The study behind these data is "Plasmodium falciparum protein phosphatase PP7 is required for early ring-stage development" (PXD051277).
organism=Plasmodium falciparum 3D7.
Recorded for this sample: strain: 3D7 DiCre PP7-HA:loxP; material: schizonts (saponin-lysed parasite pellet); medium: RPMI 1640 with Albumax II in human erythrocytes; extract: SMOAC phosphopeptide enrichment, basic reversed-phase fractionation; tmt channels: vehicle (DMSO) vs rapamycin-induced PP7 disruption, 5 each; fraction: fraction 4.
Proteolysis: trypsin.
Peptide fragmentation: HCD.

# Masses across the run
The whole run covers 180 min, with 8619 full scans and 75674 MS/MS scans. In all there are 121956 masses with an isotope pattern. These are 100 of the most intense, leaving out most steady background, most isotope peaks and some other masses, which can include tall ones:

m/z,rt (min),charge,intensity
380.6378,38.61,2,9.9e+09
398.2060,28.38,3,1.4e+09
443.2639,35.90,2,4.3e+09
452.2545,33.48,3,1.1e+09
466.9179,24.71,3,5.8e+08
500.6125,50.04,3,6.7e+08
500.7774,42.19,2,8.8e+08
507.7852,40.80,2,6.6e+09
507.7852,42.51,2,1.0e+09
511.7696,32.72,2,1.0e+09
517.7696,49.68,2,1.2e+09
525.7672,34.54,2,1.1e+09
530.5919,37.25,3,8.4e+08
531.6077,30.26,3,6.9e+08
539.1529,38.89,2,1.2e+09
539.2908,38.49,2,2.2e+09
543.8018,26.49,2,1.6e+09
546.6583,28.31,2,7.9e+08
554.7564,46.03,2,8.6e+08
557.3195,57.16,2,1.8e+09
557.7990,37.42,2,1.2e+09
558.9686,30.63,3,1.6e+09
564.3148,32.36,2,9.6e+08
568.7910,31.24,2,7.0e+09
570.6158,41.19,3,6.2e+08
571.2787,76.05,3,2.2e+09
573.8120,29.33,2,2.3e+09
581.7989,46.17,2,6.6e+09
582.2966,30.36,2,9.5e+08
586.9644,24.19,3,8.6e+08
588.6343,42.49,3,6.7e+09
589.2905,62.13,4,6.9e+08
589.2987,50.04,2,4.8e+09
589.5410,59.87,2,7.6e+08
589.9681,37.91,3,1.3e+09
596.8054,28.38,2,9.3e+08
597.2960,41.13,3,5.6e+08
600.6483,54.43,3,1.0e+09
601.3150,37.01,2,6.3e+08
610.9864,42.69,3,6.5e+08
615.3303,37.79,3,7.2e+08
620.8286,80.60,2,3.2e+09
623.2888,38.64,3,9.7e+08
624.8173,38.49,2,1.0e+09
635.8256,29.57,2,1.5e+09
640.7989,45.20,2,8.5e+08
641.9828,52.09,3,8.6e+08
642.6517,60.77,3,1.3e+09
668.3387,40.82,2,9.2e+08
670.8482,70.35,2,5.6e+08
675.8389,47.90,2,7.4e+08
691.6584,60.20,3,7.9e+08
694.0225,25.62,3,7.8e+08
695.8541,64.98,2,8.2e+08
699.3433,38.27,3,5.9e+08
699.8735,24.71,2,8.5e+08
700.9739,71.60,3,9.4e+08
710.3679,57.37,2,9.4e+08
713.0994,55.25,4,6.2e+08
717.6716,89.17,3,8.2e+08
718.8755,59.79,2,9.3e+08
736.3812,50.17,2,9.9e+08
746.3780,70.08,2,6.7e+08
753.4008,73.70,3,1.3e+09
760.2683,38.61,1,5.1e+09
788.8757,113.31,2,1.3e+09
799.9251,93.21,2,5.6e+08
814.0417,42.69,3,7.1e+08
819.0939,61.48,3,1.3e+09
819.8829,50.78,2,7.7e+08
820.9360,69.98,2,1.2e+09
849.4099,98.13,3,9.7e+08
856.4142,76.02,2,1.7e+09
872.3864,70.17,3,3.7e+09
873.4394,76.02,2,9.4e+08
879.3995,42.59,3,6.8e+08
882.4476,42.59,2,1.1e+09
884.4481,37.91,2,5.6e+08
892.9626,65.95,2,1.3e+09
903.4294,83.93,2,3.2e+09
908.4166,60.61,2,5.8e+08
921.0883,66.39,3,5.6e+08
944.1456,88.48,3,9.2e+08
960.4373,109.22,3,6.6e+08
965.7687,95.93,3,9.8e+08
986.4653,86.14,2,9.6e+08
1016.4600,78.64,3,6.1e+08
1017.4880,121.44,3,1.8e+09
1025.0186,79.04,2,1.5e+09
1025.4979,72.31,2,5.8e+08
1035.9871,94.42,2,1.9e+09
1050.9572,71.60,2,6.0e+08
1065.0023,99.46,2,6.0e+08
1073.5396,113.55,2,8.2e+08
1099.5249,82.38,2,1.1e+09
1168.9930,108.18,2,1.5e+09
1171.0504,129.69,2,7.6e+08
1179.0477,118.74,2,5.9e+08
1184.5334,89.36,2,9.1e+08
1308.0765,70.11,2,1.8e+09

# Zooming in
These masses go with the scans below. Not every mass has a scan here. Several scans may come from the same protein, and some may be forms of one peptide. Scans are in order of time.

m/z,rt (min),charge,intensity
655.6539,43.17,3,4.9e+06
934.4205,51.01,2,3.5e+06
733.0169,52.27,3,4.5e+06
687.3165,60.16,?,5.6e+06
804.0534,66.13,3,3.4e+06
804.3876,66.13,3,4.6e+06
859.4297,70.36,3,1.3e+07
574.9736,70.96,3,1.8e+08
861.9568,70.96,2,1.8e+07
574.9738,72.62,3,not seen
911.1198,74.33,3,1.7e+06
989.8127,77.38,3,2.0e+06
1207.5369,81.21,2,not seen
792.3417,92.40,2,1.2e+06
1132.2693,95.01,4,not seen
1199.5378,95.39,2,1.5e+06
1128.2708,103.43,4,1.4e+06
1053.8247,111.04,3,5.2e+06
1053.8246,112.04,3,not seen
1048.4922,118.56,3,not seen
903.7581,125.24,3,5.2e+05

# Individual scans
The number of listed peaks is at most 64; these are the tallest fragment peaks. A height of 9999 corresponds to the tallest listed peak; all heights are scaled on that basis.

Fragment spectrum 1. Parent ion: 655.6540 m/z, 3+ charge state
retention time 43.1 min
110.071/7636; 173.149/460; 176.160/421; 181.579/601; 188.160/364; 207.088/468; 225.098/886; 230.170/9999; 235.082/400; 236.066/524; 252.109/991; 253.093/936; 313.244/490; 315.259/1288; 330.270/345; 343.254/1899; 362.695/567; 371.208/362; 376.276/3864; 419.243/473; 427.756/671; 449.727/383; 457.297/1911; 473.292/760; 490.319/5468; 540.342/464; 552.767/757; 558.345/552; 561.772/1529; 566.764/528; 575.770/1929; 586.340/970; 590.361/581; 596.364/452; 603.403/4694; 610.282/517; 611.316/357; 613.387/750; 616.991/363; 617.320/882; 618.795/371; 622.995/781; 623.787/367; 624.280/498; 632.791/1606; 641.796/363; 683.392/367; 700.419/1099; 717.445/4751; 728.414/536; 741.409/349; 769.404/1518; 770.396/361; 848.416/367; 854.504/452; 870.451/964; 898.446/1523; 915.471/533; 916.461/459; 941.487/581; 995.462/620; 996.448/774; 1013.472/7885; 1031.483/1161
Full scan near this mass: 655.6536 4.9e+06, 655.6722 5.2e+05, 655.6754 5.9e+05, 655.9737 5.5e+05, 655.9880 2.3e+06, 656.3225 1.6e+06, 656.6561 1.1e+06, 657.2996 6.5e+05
Likeliest peptide: [+229.1629]-INES[+79.9663]NEDHNLNK[+229.1629] 99%
Assignments: 110.071 -> imm H; 225.098 -> internal-DH-CO; 230.170 -> cleaved tag; 252.109 -> internal-HN; 253.093 -> internal-DH; 315.259 -> a1; 343.254 -> b1; 376.276 -> y1; 419.243 -> y5-NH3++; 427.756 -> y5++; 457.297 -> b2; 473.292 -> y2-NH3; 490.319 -> y2; 558.345 -> a3; 575.770 -> b8-H3PO4++; 586.340 -> b3; 603.403 -> y3; 622.995 -> p-H3PO4+++; 632.791 -> b9-H3PO4++; 700.419 -> y4-NH3; 717.445 -> y4; 769.404 -> b5-H3PO4; 854.504 -> y5; 898.446 -> b6-H3PO4; 1013.472 -> b7-H3PO4

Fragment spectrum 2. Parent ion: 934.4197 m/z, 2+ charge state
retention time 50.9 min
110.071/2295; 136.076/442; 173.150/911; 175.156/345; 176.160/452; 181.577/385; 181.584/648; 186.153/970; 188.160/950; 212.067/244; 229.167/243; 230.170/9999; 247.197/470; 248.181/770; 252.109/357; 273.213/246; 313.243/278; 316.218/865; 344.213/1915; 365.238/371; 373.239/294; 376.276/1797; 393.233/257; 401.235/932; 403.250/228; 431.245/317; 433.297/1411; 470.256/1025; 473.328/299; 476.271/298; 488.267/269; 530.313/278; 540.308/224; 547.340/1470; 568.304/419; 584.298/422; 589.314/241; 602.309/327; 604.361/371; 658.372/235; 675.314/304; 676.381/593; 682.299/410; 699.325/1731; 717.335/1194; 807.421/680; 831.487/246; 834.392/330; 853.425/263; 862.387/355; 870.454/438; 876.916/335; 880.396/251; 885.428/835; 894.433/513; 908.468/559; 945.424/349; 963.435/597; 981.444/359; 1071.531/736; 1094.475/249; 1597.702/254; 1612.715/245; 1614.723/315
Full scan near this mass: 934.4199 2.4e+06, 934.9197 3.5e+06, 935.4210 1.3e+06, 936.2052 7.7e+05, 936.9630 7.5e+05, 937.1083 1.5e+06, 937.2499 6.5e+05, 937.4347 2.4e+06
Likeliest peptide: [+229.1629]-NGS[+79.9663]NDYTMENGK[+229.1629] 90%; [+229.1629]-NGSNDYT[+79.9663]MENGK[+229.1629] 10%
The fragments leave the site open.
Assignments (best match): 136.076 -> imm Y; 230.170 -> cleaved tag; 316.218 -> a1; 344.213 -> b1; 373.239 -> a2; 376.276 -> y1; 401.235 -> b2; 433.297 -> y2; 470.256 -> b3-H3PO4; 530.313 -> y3-NH3; 547.340 -> y3; 584.298 -> b4-H3PO4; 658.372 -> y4-H2O; 676.381 -> y4; 699.325 -> b5-H3PO4; 807.421 -> y5; 862.387 -> b6-H3PO4; 885.428 -> p-H3PO4++; 908.468 -> y6; 963.435 -> b7-H3PO4; 1071.531 -> y7; 1094.475 -> b8-H3PO4

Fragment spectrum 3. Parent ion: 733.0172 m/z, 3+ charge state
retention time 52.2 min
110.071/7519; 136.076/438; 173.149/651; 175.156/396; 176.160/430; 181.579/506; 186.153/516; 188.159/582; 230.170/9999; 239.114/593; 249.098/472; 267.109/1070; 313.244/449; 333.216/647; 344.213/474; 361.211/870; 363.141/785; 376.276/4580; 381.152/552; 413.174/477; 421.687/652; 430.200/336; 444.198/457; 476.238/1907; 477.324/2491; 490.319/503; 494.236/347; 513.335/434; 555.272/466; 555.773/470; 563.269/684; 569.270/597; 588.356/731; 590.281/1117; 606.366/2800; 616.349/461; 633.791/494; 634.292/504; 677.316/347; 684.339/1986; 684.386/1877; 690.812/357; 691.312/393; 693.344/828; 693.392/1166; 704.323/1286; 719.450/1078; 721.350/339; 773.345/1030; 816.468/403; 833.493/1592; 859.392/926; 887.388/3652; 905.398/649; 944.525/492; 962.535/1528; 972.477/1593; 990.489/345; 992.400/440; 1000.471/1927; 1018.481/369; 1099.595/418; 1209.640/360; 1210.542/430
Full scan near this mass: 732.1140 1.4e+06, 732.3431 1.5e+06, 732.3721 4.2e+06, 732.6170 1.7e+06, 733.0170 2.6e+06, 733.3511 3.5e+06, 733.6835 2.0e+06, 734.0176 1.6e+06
Likeliest peptide: [+229.1629]-MDNNS[+79.9663]NIHENIETK[+229.1629] 99%
Assignments: 110.071 -> imm H; 230.170 -> cleaved tag; 239.114 -> internal-HE-CO; 249.098 -> internal-HE-H2O; 267.109 -> internal-HE; 333.216 -> a1; 361.211 -> b1; 363.141 -> internal-HEN-H2O; 376.276 -> y1; 381.152 -> internal-HEN; 476.238 -> b2; 477.324 -> y2; 494.236 -> internal-NIHE; 569.270 -> b8-H3PO4++; 588.356 -> y3-H2O; 590.281 -> b3; 606.366 -> y3; 633.791 -> b9-H3PO4++; 634.292 -> b9-H3PO4++ iso1; 690.812 -> b10-H3PO4++; 691.312 -> b10-H3PO4++ iso1; 704.323 -> b4; 719.450 -> y4; 773.345 -> b5-H3PO4; 816.468 -> y5-NH3; 833.493 -> y5; 887.388 -> b6-H3PO4; 944.525 -> y6-H2O; 962.535 -> y6; 1000.471 -> b7-H3PO4; 1099.595 -> y7

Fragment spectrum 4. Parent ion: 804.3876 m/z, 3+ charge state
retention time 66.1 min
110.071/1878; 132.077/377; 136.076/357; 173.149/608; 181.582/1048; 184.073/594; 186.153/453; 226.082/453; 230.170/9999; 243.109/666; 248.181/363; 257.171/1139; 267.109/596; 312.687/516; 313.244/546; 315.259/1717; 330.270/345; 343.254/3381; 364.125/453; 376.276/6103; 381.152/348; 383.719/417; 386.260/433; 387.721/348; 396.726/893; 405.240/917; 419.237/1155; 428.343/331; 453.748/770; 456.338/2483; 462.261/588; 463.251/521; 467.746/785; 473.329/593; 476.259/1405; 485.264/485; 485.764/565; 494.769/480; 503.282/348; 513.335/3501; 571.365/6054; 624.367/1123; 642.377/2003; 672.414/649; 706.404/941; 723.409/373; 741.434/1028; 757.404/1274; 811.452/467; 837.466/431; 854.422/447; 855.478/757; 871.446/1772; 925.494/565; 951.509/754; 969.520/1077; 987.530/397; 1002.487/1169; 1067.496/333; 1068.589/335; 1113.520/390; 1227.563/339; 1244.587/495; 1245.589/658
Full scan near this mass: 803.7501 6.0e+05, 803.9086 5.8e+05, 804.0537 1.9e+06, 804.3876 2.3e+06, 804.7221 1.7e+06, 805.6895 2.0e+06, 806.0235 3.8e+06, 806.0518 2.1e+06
Likeliest peptide: [+229.1629]-IIDTS[+79.9663]NNVNQMNDEHK[+229.1629] at M+1 98%
Assignments: 110.071 -> imm H; 230.170 -> cleaved tag; 243.109 -> internal-NQ; 257.171 -> y2++; 267.109 -> internal-EH; 312.687 -> y3-H2O++; 315.259 -> a1; 343.254 -> b1; 376.276 -> y1; 428.343 -> a2; 456.338 -> b2; 513.335 -> y2; 571.365 -> b3; 624.367 -> y3-H2O; 642.377 -> y3; 672.414 -> b4; 741.434 -> b5-H3PO4; 757.404 -> y4; 854.422 -> y5-NH3; 855.478 -> b6-H3PO4; 871.446 -> y5; 969.520 -> b7-H3PO4; 1002.487 -> y6; 1067.496 -> b7; 1068.589 -> b8-H3PO4; 1113.520 -> y7-NH3; 1227.563 -> y8-NH3; 1244.587 -> y8; 1245.589 -> y8 iso1

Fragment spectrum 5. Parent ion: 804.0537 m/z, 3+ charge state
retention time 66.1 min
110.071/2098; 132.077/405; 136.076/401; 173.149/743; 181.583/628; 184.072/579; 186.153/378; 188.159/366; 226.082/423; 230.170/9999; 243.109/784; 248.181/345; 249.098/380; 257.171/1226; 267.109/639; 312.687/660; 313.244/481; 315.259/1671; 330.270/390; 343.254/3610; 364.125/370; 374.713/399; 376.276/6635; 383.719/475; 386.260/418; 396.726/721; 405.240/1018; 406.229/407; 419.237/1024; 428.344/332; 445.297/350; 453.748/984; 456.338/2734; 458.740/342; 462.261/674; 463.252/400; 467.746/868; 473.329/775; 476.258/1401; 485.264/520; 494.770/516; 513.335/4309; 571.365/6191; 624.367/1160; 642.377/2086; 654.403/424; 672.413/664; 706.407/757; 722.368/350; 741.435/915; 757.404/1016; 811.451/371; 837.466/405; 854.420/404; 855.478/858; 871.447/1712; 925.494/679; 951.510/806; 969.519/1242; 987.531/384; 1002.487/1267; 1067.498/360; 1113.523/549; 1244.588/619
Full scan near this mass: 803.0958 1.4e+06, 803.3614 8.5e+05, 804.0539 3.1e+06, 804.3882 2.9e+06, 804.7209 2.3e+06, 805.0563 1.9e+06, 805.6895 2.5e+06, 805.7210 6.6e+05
Likeliest peptide: [+229.1629]-IIDTS[+79.9663]NNVNQMNDEHK[+229.1629] 95%
Assignments: 110.071 -> imm H; 230.170 -> cleaved tag; 243.109 -> internal-NQ; 249.098 -> internal-EH-H2O; 257.171 -> y2++; 267.109 -> internal-EH; 312.687 -> y3-H2O++; 315.259 -> a1; 343.254 -> b1; 376.276 -> y1; 428.344 -> a2; 456.338 -> b2; 513.335 -> y2; 571.365 -> b3; 624.367 -> y3-H2O; 642.377 -> y3; 654.403 -> b4-H2O; 672.413 -> b4; 741.435 -> b5-H3PO4; 757.404 -> y4; 854.420 -> y5-NH3; 855.478 -> b6-H3PO4; 871.447 -> y5; 969.519 -> b7-H3PO4; 1002.487 -> y6; 1067.498 -> b7; 1113.523 -> y7-NH3; 1244.588 -> y8

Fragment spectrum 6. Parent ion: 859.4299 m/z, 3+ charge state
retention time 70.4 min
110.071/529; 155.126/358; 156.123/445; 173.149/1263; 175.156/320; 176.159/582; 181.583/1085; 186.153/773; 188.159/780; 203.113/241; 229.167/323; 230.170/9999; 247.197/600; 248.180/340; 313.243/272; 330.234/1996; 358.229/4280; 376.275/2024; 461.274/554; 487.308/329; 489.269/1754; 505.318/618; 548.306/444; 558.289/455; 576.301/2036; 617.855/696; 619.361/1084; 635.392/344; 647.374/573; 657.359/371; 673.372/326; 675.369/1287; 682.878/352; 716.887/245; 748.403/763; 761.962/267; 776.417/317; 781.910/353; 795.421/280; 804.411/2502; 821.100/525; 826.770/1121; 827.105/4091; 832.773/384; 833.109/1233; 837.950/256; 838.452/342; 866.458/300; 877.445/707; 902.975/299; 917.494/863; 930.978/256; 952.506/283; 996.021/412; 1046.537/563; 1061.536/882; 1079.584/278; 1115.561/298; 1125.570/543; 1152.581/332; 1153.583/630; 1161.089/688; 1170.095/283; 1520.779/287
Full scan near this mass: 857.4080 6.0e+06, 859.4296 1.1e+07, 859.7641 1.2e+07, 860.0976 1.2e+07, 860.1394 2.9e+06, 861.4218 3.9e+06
Likeliest peptide: [+229.1629]-QMSVELES[+79.9663]EK[+229.1629]EENEK[+229.1629] 99%
Assignments: 230.170 -> cleaved tag; 330.234 -> a1; 358.229 -> b1; 376.275 -> y1; 461.274 -> a2; 487.308 -> y2-H2O; 489.269 -> b2; 505.318 -> y2; 548.306 -> a3; 558.289 -> b3-H2O; 576.301 -> b3; 617.855 -> y6++; 619.361 -> y3; 647.374 -> a4; 657.359 -> b4-H2O; 673.372 -> y7-H2O++; 675.369 -> b4; 716.887 -> y8-H3PO4++; 748.403 -> y4; 776.417 -> a5; 804.411 -> b5; 826.770 -> p-H3PO4+++; 837.950 -> y10-H3PO4++; 838.452 -> y10-H3PO4++ iso1; 877.445 -> y5; 917.494 -> b6; 1046.537 -> b7; 1115.561 -> b8-H3PO4

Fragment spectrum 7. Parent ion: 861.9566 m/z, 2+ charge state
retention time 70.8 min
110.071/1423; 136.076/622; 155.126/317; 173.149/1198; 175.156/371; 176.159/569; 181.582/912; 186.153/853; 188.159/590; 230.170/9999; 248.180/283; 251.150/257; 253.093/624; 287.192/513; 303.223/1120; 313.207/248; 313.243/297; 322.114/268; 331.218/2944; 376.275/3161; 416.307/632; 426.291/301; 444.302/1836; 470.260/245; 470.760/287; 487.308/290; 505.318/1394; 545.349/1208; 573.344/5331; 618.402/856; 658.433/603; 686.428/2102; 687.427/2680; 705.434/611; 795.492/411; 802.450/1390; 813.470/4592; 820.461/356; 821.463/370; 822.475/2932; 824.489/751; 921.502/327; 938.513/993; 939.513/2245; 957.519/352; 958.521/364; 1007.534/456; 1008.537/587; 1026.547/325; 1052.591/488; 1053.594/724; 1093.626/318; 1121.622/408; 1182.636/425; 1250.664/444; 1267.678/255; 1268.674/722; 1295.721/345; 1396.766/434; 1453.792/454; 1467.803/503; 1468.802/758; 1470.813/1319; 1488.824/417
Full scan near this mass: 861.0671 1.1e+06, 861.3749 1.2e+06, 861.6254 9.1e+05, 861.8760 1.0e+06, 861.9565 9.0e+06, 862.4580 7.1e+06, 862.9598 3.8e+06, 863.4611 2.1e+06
Likeliest peptide: [+229.1629]-TLELHDS[+79.9663]IEK[+229.1629] 99%
Assignments: 110.071 -> imm H; 230.170 -> cleaved tag; 251.150 -> internal-LH; 253.093 -> internal-HD; 303.223 -> a1; 331.218 -> b1; 376.275 -> y1; 416.307 -> a2; 426.291 -> b2-H2O; 444.302 -> b2; 470.260 -> y6-H3PO4++; 470.760 -> y6-H3PO4++ iso1; 487.308 -> y2-H2O; 505.318 -> y2; 545.349 -> a3; 573.344 -> b3; 618.402 -> y3; 658.433 -> a4; 686.428 -> b4; 687.427 -> y4-H3PO4; 802.450 -> y5-H3PO4; 938.513 -> b6; 939.513 -> y6-H3PO4; 1007.534 -> b7-H3PO4; 1052.591 -> y7-H3PO4

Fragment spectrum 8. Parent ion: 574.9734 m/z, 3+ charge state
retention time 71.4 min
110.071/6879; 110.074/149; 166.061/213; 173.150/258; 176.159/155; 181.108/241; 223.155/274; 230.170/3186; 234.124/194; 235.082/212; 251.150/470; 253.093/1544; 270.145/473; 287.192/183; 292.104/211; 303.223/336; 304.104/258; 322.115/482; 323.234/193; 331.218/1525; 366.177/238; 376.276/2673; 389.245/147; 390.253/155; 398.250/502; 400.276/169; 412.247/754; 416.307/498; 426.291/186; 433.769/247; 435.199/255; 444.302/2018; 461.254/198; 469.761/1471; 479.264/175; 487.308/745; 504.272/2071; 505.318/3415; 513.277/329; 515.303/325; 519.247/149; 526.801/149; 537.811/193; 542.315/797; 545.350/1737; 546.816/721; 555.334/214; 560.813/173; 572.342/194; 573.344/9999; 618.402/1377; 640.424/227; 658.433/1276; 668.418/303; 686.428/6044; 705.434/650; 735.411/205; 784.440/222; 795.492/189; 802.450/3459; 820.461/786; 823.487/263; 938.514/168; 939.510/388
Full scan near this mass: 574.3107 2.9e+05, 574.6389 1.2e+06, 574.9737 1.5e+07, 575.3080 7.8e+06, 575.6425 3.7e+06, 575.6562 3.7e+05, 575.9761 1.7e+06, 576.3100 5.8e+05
The same neutral mass as scan 7, at another charge. The peaks in common include that scan's b1, b2, b3, b4, b6, y1, y2 and y3.
Likeliest peptide: [+229.1629]-TLELHDS[+79.9663]IEK[+229.1629] 99%
Assignments: 110.071 -> imm H; 223.155 -> internal-LH-CO; 230.170 -> cleaved tag; 251.150 -> internal-LH; 253.093 -> internal-HD; 303.223 -> a1; 331.218 -> b1; 366.177 -> internal-LHD; 376.276 -> y1; 412.247 -> b5++; 416.307 -> a2; 426.291 -> b2-H2O; 444.302 -> b2; 469.761 -> b6++; 487.308 -> y2-H2O; 504.272 -> b7-H3PO4++; 505.318 -> y2; 519.247 -> y6++; 526.801 -> y7-H3PO4++; 542.315 -> p-H3PO4+++; 545.350 -> a3; 555.334 -> b3-H2O; 560.813 -> b8-H3PO4++; 573.344 -> b3; 618.402 -> y3; 658.433 -> a4; 668.418 -> b4-H2O; 686.428 -> b4; 795.492 -> a5; 802.450 -> y5-H3PO4; 823.487 -> b5; 938.514 -> b6; 939.510 -> y6-H3PO4

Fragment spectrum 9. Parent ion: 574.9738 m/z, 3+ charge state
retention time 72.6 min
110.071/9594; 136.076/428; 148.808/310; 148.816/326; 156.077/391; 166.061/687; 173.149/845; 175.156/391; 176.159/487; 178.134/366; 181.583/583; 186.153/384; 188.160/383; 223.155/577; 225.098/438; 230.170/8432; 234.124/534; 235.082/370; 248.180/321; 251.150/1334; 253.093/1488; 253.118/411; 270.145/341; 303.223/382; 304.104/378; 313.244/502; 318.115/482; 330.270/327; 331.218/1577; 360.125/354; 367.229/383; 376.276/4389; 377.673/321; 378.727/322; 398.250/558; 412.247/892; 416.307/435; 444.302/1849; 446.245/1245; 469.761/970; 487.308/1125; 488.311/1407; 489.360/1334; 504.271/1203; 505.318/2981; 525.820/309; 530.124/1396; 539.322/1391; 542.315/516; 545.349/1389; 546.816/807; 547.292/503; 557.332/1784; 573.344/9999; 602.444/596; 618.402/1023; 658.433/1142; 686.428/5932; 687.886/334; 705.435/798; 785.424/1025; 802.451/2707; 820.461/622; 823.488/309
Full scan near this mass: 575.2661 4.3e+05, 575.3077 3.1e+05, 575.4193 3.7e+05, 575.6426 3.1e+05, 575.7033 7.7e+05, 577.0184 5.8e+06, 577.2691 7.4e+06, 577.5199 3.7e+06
Same neutral mass as scan 7, at another charge, but 2 min later. Shared peaks include that scan's b1, b2, b3, b4, y1, y2 and y3.
Likeliest peptide: [+229.1629]-TLELHDS[+79.9663]IEK[+229.1629] 99%
Assignments: 110.071 -> imm H; 223.155 -> internal-LH-CO; 225.098 -> internal-HD-CO; 230.170 -> cleaved tag; 251.150 -> internal-LH; 253.093 -> internal-HD; 303.223 -> a1; 331.218 -> b1; 376.276 -> y1; 412.247 -> b5++; 416.307 -> a2; 444.302 -> b2; 469.761 -> b6++; 487.308 -> y2-H2O; 504.271 -> b7-H3PO4++; 505.318 -> y2; 542.315 -> p-H3PO4+++; 545.349 -> a3; 573.344 -> b3; 618.402 -> y3; 658.433 -> a4; 686.428 -> b4; 802.451 -> y5-H3PO4; 823.488 -> b5

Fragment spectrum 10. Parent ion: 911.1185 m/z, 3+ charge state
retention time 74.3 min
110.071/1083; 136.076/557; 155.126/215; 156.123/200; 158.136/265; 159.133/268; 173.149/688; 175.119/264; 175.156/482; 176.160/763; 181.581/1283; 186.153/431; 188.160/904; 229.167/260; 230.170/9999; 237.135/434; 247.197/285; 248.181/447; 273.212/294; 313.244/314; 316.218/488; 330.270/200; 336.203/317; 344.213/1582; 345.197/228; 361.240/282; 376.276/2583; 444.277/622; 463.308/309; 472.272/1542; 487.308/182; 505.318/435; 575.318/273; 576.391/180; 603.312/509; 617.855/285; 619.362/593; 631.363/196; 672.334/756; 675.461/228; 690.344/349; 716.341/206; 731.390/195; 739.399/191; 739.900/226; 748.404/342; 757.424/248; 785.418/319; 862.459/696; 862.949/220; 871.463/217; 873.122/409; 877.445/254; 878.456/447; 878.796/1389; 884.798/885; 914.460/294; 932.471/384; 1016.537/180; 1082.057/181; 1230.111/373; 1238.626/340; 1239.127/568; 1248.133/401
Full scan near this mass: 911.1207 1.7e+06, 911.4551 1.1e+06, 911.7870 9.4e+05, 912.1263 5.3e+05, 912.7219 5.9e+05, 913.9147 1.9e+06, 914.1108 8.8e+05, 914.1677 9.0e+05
Likeliest peptide: [+229.1629]-NQMS[+79.9663]IELENEK[+229.1629]EENEK[+229.1629] 99%
Assignments: 230.170 -> cleaved tag; 316.218 -> a1; 344.213 -> b1; 376.276 -> y1; 444.277 -> a2; 472.272 -> b2; 487.308 -> y2-H2O; 505.318 -> y2; 575.318 -> a3; 603.312 -> b3; 617.855 -> y6++; 619.362 -> y3; 672.334 -> b4-H3PO4; 739.399 -> y8++; 739.900 -> y8++ iso1; 748.404 -> y4; 785.418 -> b5-H3PO4; 877.445 -> y5; 878.456 -> p-H3PO4+++; 914.460 -> b6-H3PO4

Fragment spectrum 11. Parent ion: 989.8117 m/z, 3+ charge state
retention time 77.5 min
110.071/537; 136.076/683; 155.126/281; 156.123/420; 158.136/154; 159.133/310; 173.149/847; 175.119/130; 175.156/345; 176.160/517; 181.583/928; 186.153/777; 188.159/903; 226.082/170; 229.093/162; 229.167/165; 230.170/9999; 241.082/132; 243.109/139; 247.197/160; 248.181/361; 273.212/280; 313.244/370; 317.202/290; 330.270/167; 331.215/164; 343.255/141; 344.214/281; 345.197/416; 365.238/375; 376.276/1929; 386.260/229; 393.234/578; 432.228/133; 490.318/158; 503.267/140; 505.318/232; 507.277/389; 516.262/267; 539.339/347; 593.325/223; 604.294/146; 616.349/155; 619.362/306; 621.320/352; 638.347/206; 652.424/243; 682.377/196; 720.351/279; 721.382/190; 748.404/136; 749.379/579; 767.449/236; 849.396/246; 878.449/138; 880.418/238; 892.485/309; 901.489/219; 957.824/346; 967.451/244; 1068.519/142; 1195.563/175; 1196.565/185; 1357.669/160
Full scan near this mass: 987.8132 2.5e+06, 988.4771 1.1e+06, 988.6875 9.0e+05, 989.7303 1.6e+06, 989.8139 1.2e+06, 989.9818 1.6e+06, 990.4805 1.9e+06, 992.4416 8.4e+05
Compared with scan 6, this peptide measures about 391.15 Da heavier. Shared peaks include scan 6's y1, y2, y3 and y4. Moved by the same mass: that scan's b1 to 749.379 (b4 here), b2 to 880.418 (b5 here), b3 to 967.451 (b6 here), b5 to 1195.563 (b8 here).
Likeliest peptide: [+229.1629]-YNNQMSVELES[+79.9663]EK[+229.1629]EENEK[+229.1629] 99%
Assignments: 136.076 -> imm Y; 230.170 -> cleaved tag; 365.238 -> a1; 376.276 -> y1; 393.234 -> b1; 505.318 -> y2; 507.277 -> b2; 593.325 -> a3; 604.294 -> b3-NH3; 616.349 -> internal-EK[+229.1629]E; 619.362 -> y3; 621.320 -> b3; 682.377 -> y7++; 721.382 -> a4; 748.404 -> y4; 749.379 -> b4; 880.418 -> b5; 967.451 -> b6; 1195.563 -> b8; 1196.565 -> b8 iso1

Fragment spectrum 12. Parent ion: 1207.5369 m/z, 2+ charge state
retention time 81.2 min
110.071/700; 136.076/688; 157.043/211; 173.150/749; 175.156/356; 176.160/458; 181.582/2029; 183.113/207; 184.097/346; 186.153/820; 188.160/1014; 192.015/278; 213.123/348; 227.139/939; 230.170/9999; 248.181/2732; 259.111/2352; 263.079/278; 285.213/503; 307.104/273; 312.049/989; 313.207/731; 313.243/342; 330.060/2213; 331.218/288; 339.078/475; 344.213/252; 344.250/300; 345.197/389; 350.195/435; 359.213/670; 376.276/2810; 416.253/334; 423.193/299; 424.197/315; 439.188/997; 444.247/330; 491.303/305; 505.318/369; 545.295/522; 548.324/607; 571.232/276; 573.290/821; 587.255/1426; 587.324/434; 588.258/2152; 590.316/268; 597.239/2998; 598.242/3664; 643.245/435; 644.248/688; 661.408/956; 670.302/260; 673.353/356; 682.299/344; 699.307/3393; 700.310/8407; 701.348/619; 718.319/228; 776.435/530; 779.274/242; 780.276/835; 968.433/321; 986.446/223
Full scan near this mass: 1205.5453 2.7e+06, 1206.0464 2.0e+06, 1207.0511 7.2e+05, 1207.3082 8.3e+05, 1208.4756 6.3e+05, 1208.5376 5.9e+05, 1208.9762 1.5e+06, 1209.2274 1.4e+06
Likeliest peptide: [+229.1629]-M[+15.9949]MEQTS[+79.9663]DYNNVDLGDK[+229.1629] 40%; [+229.1629]-M[+15.9949]MEQTSDY[+79.9663]NNVDLGDK[+229.1629] 25%; [+229.1629]-M[+15.9949]MEQT[+79.9663]SDYNNVDLGDK[+229.1629] 20%; [+229.1629]-MM[+15.9949]EQT[+79.9663]SDYNNVDLGDK[+229.1629] 5%
The fragments leave the site open.
Assignments (best match): 136.076 -> imm Y; 230.170 -> cleaved tag; 376.276 -> y1; 444.247 -> b2-CH4SO; 491.303 -> y2; 548.324 -> y3; 573.290 -> b3-CH4SO; 661.408 -> y4; 701.348 -> b4-CH4SO; 776.435 -> y5

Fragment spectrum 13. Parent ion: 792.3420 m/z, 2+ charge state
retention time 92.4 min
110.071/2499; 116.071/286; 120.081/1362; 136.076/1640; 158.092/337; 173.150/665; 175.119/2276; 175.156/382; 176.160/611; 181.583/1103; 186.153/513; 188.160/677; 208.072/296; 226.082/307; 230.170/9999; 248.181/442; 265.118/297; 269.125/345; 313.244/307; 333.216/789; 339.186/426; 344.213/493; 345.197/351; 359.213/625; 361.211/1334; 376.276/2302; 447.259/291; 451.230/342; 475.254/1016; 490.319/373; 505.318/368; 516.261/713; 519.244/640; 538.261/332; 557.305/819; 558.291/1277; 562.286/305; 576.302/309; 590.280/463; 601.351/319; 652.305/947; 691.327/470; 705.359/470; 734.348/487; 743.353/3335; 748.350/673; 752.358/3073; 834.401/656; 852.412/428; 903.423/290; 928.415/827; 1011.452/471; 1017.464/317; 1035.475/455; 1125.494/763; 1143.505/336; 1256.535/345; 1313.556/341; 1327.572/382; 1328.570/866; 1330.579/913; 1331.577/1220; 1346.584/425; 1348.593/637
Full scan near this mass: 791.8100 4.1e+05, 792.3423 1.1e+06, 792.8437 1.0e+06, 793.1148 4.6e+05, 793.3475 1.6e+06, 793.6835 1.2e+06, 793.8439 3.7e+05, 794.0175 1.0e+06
Likeliest peptide: [+229.1629]-MNT[+79.9663]FENSFER 99%
Assignments: 120.081 -> imm F; 158.092 -> y1-NH3; 175.119 -> y1; 230.170 -> cleaved tag; 333.216 -> a1; 361.211 -> b1; 447.259 -> a2; 451.230 -> y3; 475.254 -> b2; 538.261 -> y4; 558.291 -> b3-H3PO4; 652.305 -> y5; 705.359 -> b4-H3PO4; 743.353 -> p-H3PO4++; 834.401 -> b5-H3PO4; 928.415 -> y7; 1011.452 -> y8-H3PO4; 1035.475 -> b7-H3PO4; 1125.494 -> y9-H3PO4

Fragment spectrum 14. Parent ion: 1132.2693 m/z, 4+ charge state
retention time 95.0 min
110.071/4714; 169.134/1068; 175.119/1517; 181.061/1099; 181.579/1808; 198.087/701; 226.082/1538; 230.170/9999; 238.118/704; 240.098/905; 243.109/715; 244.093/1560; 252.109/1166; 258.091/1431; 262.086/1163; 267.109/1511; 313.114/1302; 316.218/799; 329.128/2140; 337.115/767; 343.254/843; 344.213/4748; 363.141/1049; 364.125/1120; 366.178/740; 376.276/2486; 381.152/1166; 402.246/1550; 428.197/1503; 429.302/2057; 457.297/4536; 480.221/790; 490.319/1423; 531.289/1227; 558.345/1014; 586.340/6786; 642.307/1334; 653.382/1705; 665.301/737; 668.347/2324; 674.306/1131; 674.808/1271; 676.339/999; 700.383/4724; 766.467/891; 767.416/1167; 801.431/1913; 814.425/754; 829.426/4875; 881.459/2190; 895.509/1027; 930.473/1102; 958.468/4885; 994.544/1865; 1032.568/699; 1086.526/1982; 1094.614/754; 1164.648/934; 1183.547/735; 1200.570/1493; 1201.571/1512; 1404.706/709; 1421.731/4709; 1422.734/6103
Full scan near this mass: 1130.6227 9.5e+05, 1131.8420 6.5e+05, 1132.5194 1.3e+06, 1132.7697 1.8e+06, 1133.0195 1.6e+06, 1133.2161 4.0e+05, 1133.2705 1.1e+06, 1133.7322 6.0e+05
Likeliest peptide: [+229.1629]-NIENEEQNM[+15.9949]LINS[+79.9663]EIENDGNHNEVPC[+57.0215]AVINVHENIR 90%
Assignments: 110.071 -> imm H; 175.119 -> y1; 226.082 -> internal-EN-H2O; 230.170 -> cleaved tag; 243.109 -> internal-QN; 244.093 -> internal-EN; 252.109 -> internal-NH; 258.091 -> internal-PC[+57.0215]; 262.086 -> internal-NM[+15.9949]; 267.109 -> internal-HE; 316.218 -> a1; 329.128 -> internal-PC[+57.0215]A; 344.213 -> b1; 363.141 -> internal-HNE-H2O; 366.178 -> internal-VHE; 381.152 -> internal-HNE; 402.246 -> y3; 428.197 -> internal-VPC[+57.0215]A; 429.302 -> a2; 457.297 -> b2; 480.221 -> internal-HNEV; 531.289 -> y4; 558.345 -> a3; 586.340 -> b3; 668.347 -> y5; 700.383 -> b4; 767.416 -> y6; 801.431 -> a5; 829.426 -> b5; 881.459 -> y7; 930.473 -> a6; 958.468 -> b6; 994.544 -> y8; 1086.526 -> b7; 1164.648 -> y10; 1183.547 -> b8-NH3; 1200.570 -> b8; 1201.571 -> b8 iso1; 1404.706 -> y12-NH3; 1421.731 -> y12; 1422.734 -> y12 iso1

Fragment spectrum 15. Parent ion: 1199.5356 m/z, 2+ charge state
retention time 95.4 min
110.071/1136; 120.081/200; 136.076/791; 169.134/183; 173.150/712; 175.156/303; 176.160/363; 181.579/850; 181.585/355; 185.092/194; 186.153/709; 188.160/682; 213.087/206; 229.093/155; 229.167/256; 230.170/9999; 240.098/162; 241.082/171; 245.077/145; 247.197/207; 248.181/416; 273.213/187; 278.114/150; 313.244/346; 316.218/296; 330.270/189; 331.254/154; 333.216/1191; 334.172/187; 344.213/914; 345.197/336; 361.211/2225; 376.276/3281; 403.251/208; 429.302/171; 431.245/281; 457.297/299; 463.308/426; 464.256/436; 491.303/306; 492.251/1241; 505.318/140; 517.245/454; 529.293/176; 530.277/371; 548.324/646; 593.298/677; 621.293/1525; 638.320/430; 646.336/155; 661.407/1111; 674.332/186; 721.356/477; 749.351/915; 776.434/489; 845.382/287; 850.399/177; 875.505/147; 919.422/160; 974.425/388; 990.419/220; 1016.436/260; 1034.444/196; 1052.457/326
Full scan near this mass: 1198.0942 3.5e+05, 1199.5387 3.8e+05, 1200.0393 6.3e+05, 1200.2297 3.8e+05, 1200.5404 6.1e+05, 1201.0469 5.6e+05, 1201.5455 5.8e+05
Likeliest peptide: [+229.1629]-MMEQTSDY[+79.9663]NNVDLGDK[+229.1629] 90%; [+229.1629]-MMEQTS[+79.9663]DYNNVDLGDK[+229.1629] 10%
The fragments leave the site open.
Assignments (best match): 136.076 -> imm Y; 230.170 -> cleaved tag; 333.216 -> a1; 361.211 -> b1; 376.276 -> y1; 464.256 -> a2; 491.303 -> y2; 492.251 -> b2; 548.324 -> y3; 593.298 -> a3; 621.293 -> b3; 661.407 -> y4; 721.356 -> a4; 749.351 -> b4; 776.434 -> y5; 850.399 -> b5; 875.505 -> y6; 919.422 -> b6-H2O; 1034.444 -> b7-H2O; 1052.457 -> b7

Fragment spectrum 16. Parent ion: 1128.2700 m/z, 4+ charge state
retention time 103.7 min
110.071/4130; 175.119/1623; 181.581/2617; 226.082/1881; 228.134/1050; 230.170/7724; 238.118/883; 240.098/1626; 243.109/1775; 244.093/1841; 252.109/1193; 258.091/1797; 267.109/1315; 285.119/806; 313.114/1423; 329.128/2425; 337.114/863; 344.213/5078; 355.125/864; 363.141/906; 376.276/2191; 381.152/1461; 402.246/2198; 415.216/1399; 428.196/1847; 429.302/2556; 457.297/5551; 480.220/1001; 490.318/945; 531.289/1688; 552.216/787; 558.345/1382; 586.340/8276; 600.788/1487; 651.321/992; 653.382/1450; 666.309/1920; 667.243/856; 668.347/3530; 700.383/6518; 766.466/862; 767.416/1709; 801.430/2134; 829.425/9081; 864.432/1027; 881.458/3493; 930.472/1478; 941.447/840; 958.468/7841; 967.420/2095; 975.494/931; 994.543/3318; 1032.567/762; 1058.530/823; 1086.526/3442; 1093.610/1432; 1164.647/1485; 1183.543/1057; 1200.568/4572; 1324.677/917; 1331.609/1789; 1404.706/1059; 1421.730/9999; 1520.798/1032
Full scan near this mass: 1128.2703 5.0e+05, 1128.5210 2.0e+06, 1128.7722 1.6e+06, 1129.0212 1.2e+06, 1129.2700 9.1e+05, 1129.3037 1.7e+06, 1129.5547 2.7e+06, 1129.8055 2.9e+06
Compared with scan 14, this peptide measures about 16.00 Da lighter. Recurring here: that scan's y3, y4, y5, y6, y7, y8, y10 and y12.
Likeliest peptide: [+229.1629]-NIENEEQNMLINS[+79.9663]EIENDGNHNEVPC[+57.0215]AVINVHENIR 99%
Assignments: 110.071 -> imm H; 175.119 -> y1; 226.082 -> internal-EN-H2O; 228.134 -> internal-IN; 230.170 -> cleaved tag; 243.109 -> internal-QN; 244.093 -> internal-EN; 252.109 -> internal-NH; 258.091 -> internal-PC[+57.0215]; 267.109 -> internal-HE; 329.128 -> internal-PC[+57.0215]A; 344.213 -> b1; 363.141 -> internal-HNE-H2O; 381.152 -> internal-HNE; 402.246 -> y3; 428.196 -> internal-VPC[+57.0215]A; 429.302 -> a2; 457.297 -> b2; 480.220 -> internal-HNEV; 531.289 -> y4; 558.345 -> a3; 586.340 -> b3; 651.321 -> y5-NH3; 668.347 -> y5; 700.383 -> b4; 767.416 -> y6; 801.430 -> a5; 829.425 -> b5; 864.432 -> y7-NH3; 881.458 -> y7; 930.472 -> a6; 941.447 -> b6-NH3; 958.468 -> b6; 994.543 -> y8; 1058.530 -> a7; 1086.526 -> b7; 1093.610 -> y9; 1164.647 -> y10; 1183.543 -> b8-NH3; 1200.568 -> b8; 1324.677 -> y11; 1331.609 -> b9; 1404.706 -> y12-NH3; 1421.730 -> y12; 1520.798 -> y13

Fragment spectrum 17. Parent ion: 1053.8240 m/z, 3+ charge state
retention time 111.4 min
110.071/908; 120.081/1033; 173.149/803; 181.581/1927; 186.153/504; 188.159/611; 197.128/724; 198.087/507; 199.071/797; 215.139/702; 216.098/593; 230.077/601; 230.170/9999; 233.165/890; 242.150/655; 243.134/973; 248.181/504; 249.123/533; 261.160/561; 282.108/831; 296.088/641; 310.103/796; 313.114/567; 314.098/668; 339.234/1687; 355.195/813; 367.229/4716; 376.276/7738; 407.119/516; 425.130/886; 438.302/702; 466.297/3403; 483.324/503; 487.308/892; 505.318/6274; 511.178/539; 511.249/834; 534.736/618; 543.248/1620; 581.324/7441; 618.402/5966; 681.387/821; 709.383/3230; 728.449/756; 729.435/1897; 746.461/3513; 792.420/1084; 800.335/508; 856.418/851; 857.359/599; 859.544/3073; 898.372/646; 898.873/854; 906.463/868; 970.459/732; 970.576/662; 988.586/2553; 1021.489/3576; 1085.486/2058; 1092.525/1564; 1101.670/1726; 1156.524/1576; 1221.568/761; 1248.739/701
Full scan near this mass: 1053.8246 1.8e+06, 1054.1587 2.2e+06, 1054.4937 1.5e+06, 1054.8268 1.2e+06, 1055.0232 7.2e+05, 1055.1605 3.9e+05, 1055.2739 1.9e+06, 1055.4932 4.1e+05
Likeliest peptide: [+229.1629]-HVDQM[+15.9949]NDAES[+79.9663]EDNTFLELQLEK[+229.1629] 75%; [+229.1629]-HVDQM[+15.9949]NDAESEDNT[+79.9663]FLELQLEK[+229.1629] 25%
The fragments leave the site open.
Assignments (best match): 110.071 -> imm H; 120.081 -> imm F; 198.087 -> internal-NT-H2O; 215.139 -> internal-LE-CO; 216.098 -> internal-NT; 230.077 -> internal-ND; 230.170 -> cleaved tag; 233.165 -> internal-FL-CO; 242.150 -> internal-LQ; 243.134 -> internal-LE; 249.123 -> internal-TF; 261.160 -> internal-FL; 339.234 -> a1; 355.195 -> b4++; 367.229 -> b1; 376.276 -> y1; 438.302 -> a2; 466.297 -> b2; 487.308 -> y2-H2O; 505.318 -> y2; 534.736 -> b7-NH3++; 543.248 -> b7++; 581.324 -> b3; 618.402 -> y3; 681.387 -> a4; 709.383 -> b4; 728.449 -> y4-H2O; 729.435 -> y4-NH3; 746.461 -> y4; 792.420 -> b5-CH4SO; 856.418 -> b5; 859.544 -> y5; 906.463 -> b6-CH4SO; 970.459 -> b6; 970.576 -> y6-H2O; 988.586 -> y6; 1021.489 -> b7-CH4SO; 1085.486 -> b7; 1092.525 -> b8-CH4SO; 1101.670 -> y7; 1156.524 -> b8; 1221.568 -> b9-CH4SO; 1248.739 -> y8

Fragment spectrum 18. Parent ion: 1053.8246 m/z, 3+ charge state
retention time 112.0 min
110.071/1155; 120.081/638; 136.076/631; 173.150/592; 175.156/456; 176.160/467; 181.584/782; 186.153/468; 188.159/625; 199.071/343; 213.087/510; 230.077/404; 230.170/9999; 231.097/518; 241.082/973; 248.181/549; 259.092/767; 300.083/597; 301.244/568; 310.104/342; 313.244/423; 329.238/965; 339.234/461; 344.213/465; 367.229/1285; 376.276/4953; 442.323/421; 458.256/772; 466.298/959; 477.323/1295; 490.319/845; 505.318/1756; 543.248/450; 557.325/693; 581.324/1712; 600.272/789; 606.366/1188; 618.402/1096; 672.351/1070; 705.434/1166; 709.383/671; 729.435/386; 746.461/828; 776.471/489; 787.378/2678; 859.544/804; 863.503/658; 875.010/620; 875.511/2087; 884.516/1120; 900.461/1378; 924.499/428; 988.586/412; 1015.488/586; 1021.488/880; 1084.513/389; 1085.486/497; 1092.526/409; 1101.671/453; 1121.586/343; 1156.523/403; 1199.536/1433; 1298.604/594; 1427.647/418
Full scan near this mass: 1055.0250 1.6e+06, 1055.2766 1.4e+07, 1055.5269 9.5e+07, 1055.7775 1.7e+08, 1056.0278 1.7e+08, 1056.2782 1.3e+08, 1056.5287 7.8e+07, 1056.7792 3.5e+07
Likeliest peptide: [+229.1629]-HVDQM[+15.9949]NDAES[+79.9663]EDNTFLELQLEK[+229.1629] 55%; [+229.1629]-HVDQM[+15.9949]NDAESEDNT[+79.9663]FLELQLEK[+229.1629] 40%
The fragments leave the site open.
Assignments (best match): 110.071 -> imm H; 120.081 -> imm F; 230.170 -> cleaved tag; 339.234 -> a1; 367.229 -> b1; 376.276 -> y1; 466.298 -> b2; 505.318 -> y2; 543.248 -> b7++; 581.324 -> b3; 618.402 -> y3; 709.383 -> b4; 729.435 -> y4-NH3; 746.461 -> y4; 859.544 -> y5; 988.586 -> y6; 1021.488 -> b7-CH4SO; 1085.486 -> b7; 1092.526 -> b8-CH4SO; 1101.671 -> y7; 1156.523 -> b8; 1298.604 -> y20-H3PO4++

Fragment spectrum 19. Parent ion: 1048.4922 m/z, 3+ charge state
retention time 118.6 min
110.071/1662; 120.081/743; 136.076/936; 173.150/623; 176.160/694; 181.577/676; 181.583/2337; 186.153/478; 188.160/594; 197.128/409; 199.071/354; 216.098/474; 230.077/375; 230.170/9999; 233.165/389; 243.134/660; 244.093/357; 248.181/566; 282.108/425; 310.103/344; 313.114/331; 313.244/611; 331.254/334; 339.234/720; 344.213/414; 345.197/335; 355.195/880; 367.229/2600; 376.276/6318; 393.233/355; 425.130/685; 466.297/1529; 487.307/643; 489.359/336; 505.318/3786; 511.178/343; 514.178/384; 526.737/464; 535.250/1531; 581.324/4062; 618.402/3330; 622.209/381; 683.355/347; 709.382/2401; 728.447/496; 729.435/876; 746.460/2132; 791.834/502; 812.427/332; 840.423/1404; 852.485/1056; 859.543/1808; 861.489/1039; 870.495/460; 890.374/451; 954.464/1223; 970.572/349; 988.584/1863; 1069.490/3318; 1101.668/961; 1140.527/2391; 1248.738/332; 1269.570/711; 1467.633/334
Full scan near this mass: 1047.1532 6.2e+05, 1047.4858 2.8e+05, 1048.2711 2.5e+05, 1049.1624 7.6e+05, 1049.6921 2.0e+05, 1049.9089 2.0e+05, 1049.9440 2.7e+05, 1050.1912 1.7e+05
Likeliest peptide: [+229.1629]-HVDQMNDAES[+79.9663]EDNTFLELQLEK[+229.1629] 95%
Assignments: 110.071 -> imm H; 120.081 -> imm F; 216.098 -> internal-NT; 230.077 -> internal-ND; 230.170 -> cleaved tag; 243.134 -> internal-LE; 244.093 -> internal-DQ; 339.234 -> a1; 355.195 -> b4++; 367.229 -> b1; 376.276 -> y1; 466.297 -> b2; 487.307 -> y2-H2O; 505.318 -> y2; 526.737 -> b7-NH3++; 535.250 -> b7++; 581.324 -> b3; 618.402 -> y3; 709.382 -> b4; 728.447 -> y4-H2O; 729.435 -> y4-NH3; 746.460 -> y4; 791.834 -> b12-H3PO4++; 812.427 -> a5; 840.423 -> b5; 859.543 -> y5; 954.464 -> b6; 970.572 -> y6-H2O; 988.584 -> y6; 1069.490 -> b7; 1101.668 -> y7; 1140.527 -> b8; 1248.738 -> y8; 1269.570 -> b9; 1467.633 -> b11-H3PO4

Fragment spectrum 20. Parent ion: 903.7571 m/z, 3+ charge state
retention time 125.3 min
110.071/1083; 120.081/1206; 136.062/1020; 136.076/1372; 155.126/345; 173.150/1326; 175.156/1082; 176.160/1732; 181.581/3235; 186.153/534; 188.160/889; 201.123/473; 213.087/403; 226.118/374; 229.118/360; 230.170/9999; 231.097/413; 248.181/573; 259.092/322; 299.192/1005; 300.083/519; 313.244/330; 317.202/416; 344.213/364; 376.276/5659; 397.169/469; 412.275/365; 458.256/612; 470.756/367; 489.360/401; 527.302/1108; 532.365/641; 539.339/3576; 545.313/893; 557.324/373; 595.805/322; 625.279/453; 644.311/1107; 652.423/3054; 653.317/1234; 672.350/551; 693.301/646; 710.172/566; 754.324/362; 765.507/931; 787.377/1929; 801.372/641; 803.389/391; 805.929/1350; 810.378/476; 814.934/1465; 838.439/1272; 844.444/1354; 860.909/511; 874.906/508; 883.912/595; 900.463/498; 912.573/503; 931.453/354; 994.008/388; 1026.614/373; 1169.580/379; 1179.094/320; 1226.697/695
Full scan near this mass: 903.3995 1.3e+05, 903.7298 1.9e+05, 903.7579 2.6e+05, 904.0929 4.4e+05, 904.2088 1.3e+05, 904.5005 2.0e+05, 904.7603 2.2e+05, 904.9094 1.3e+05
Likeliest peptide: [+229.1629]-S[+79.9663]LDEQRYS[+79.9663]DAENFIIYK[+229.1629] 75%; [+229.1629]-S[+79.9663]LDEQRY[+79.9663]SDAENFIIYK[+229.1629] 20%
The fragments leave the site open.
Assignments (best match): 120.081 -> imm F; 136.076 -> imm Y; 230.170 -> cleaved tag; 376.276 -> y1; 397.169 -> b1; 412.275 -> b2-H3PO4; 470.756 -> b6-H3PO4++; 527.302 -> b3-H3PO4; 539.339 -> y2; 625.279 -> b3; 652.423 -> y3; 693.301 -> b9-H3PO4++; 754.324 -> b4; 765.507 -> y4; 912.573 -> y5; 994.008 -> y14-H3PO4++; 1026.614 -> y6; 1226.697 -> y8

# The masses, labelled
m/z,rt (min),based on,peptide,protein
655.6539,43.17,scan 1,[+229.1629]-INES[+79.9663]NEDHNLNK[+229.1629],Uncharacterized protein (Q8IBY8)
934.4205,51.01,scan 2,[+229.1629]-NGS[+79.9663]NDYTMENGK[+229.1629] (site uncertain),Uncharacterized protein (Q8IBY8)
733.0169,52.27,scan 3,[+229.1629]-MDNNS[+79.9663]NIHENIETK[+229.1629],Uncharacterized protein (Q8IBY8)
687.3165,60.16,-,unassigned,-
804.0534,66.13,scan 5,[+229.1629]-IIDTS[+79.9663]NNVNQMNDEHK[+229.1629],Uncharacterized protein (Q8IBY8)
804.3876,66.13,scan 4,[+229.1629]-IIDTS[+79.9663]NNVNQMNDEHK[+229.1629] at M+1,Uncharacterized protein (Q8IBY8)
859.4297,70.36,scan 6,[+229.1629]-QMSVELES[+79.9663]EK[+229.1629]EENEK[+229.1629],Uncharacterized protein (Q8IBY8)
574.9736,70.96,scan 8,[+229.1629]-TLELHDS[+79.9663]IEK[+229.1629],Uncharacterized protein (Q8IBY8)
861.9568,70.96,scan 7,[+229.1629]-TLELHDS[+79.9663]IEK[+229.1629],Uncharacterized protein (Q8IBY8)
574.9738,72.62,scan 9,[+229.1629]-TLELHDS[+79.9663]IEK[+229.1629],Uncharacterized protein (Q8IBY8)
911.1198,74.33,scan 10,[+229.1629]-NQMS[+79.9663]IELENEK[+229.1629]EENEK[+229.1629],Uncharacterized protein (Q8IBY8)
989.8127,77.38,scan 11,[+229.1629]-YNNQMSVELES[+79.9663]EK[+229.1629]EENEK[+229.1629],Uncharacterized protein (Q8IBY8)
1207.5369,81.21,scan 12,[+229.1629]-M[+15.9949]MEQTS[+79.9663]DYNNVDLGDK[+229.1629] (site uncertain),Uncharacterized protein (Q8IBY8)
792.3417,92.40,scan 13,[+229.1629]-MNT[+79.9663]FENSFER,Uncharacterized protein (Q8IBY8)
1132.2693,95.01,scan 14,[+229.1629]-NIENEEQNM[+15.9949]LINS[+79.9663]EIENDGNHNEVPC[+57.0215]AVINVHENIR,Uncharacterized protein (Q8IBY8)
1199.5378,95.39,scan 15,[+229.1629]-MMEQTSDY[+79.9663]NNVDLGDK[+229.1629] (site uncertain),Uncharacterized protein (Q8IBY8)
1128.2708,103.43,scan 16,[+229.1629]-NIENEEQNMLINS[+79.9663]EIENDGNHNEVPC[+57.0215]AVINVHENIR,Uncharacterized protein (Q8IBY8)
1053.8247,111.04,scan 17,[+229.1629]-HVDQM[+15.9949]NDAES[+79.9663]EDNTFLELQLEK[+229.1629] (site uncertain),Uncharacterized protein (Q8IBY8)
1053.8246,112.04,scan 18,[+229.1629]-HVDQM[+15.9949]NDAES[+79.9663]EDNTFLELQLEK[+229.1629] (site uncertain),Uncharacterized protein (Q8IBY8)
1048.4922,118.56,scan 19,[+229.1629]-HVDQMNDAES[+79.9663]EDNTFLELQLEK[+229.1629],Uncharacterized protein (Q8IBY8)
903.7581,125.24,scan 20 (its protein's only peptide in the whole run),[+229.1629]-S[+79.9663]LDEQRYS[+79.9663]DAENFIIYK[+229.1629] (site uncertain),"Alpha/beta hydrolase, putative (Q8IB95) (rests on one peptide)"

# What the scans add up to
- Scans 1, 2, 3, 4, 5, 6, 7, 8, 9, 10, 11, 12, 13, 14, 15, 16, 17, 18 and 19: 12 peptides of Uncharacterized protein (PF3D7_0710200, Q8IBY8). These scans cover residues 206-221, 1004-1015, 1611-1648, 2215-2229, 2240-2257, 2270-2285, 2421-2432, 2753-2788, 2795-2808 and 2810-2829 of its 2910 residues.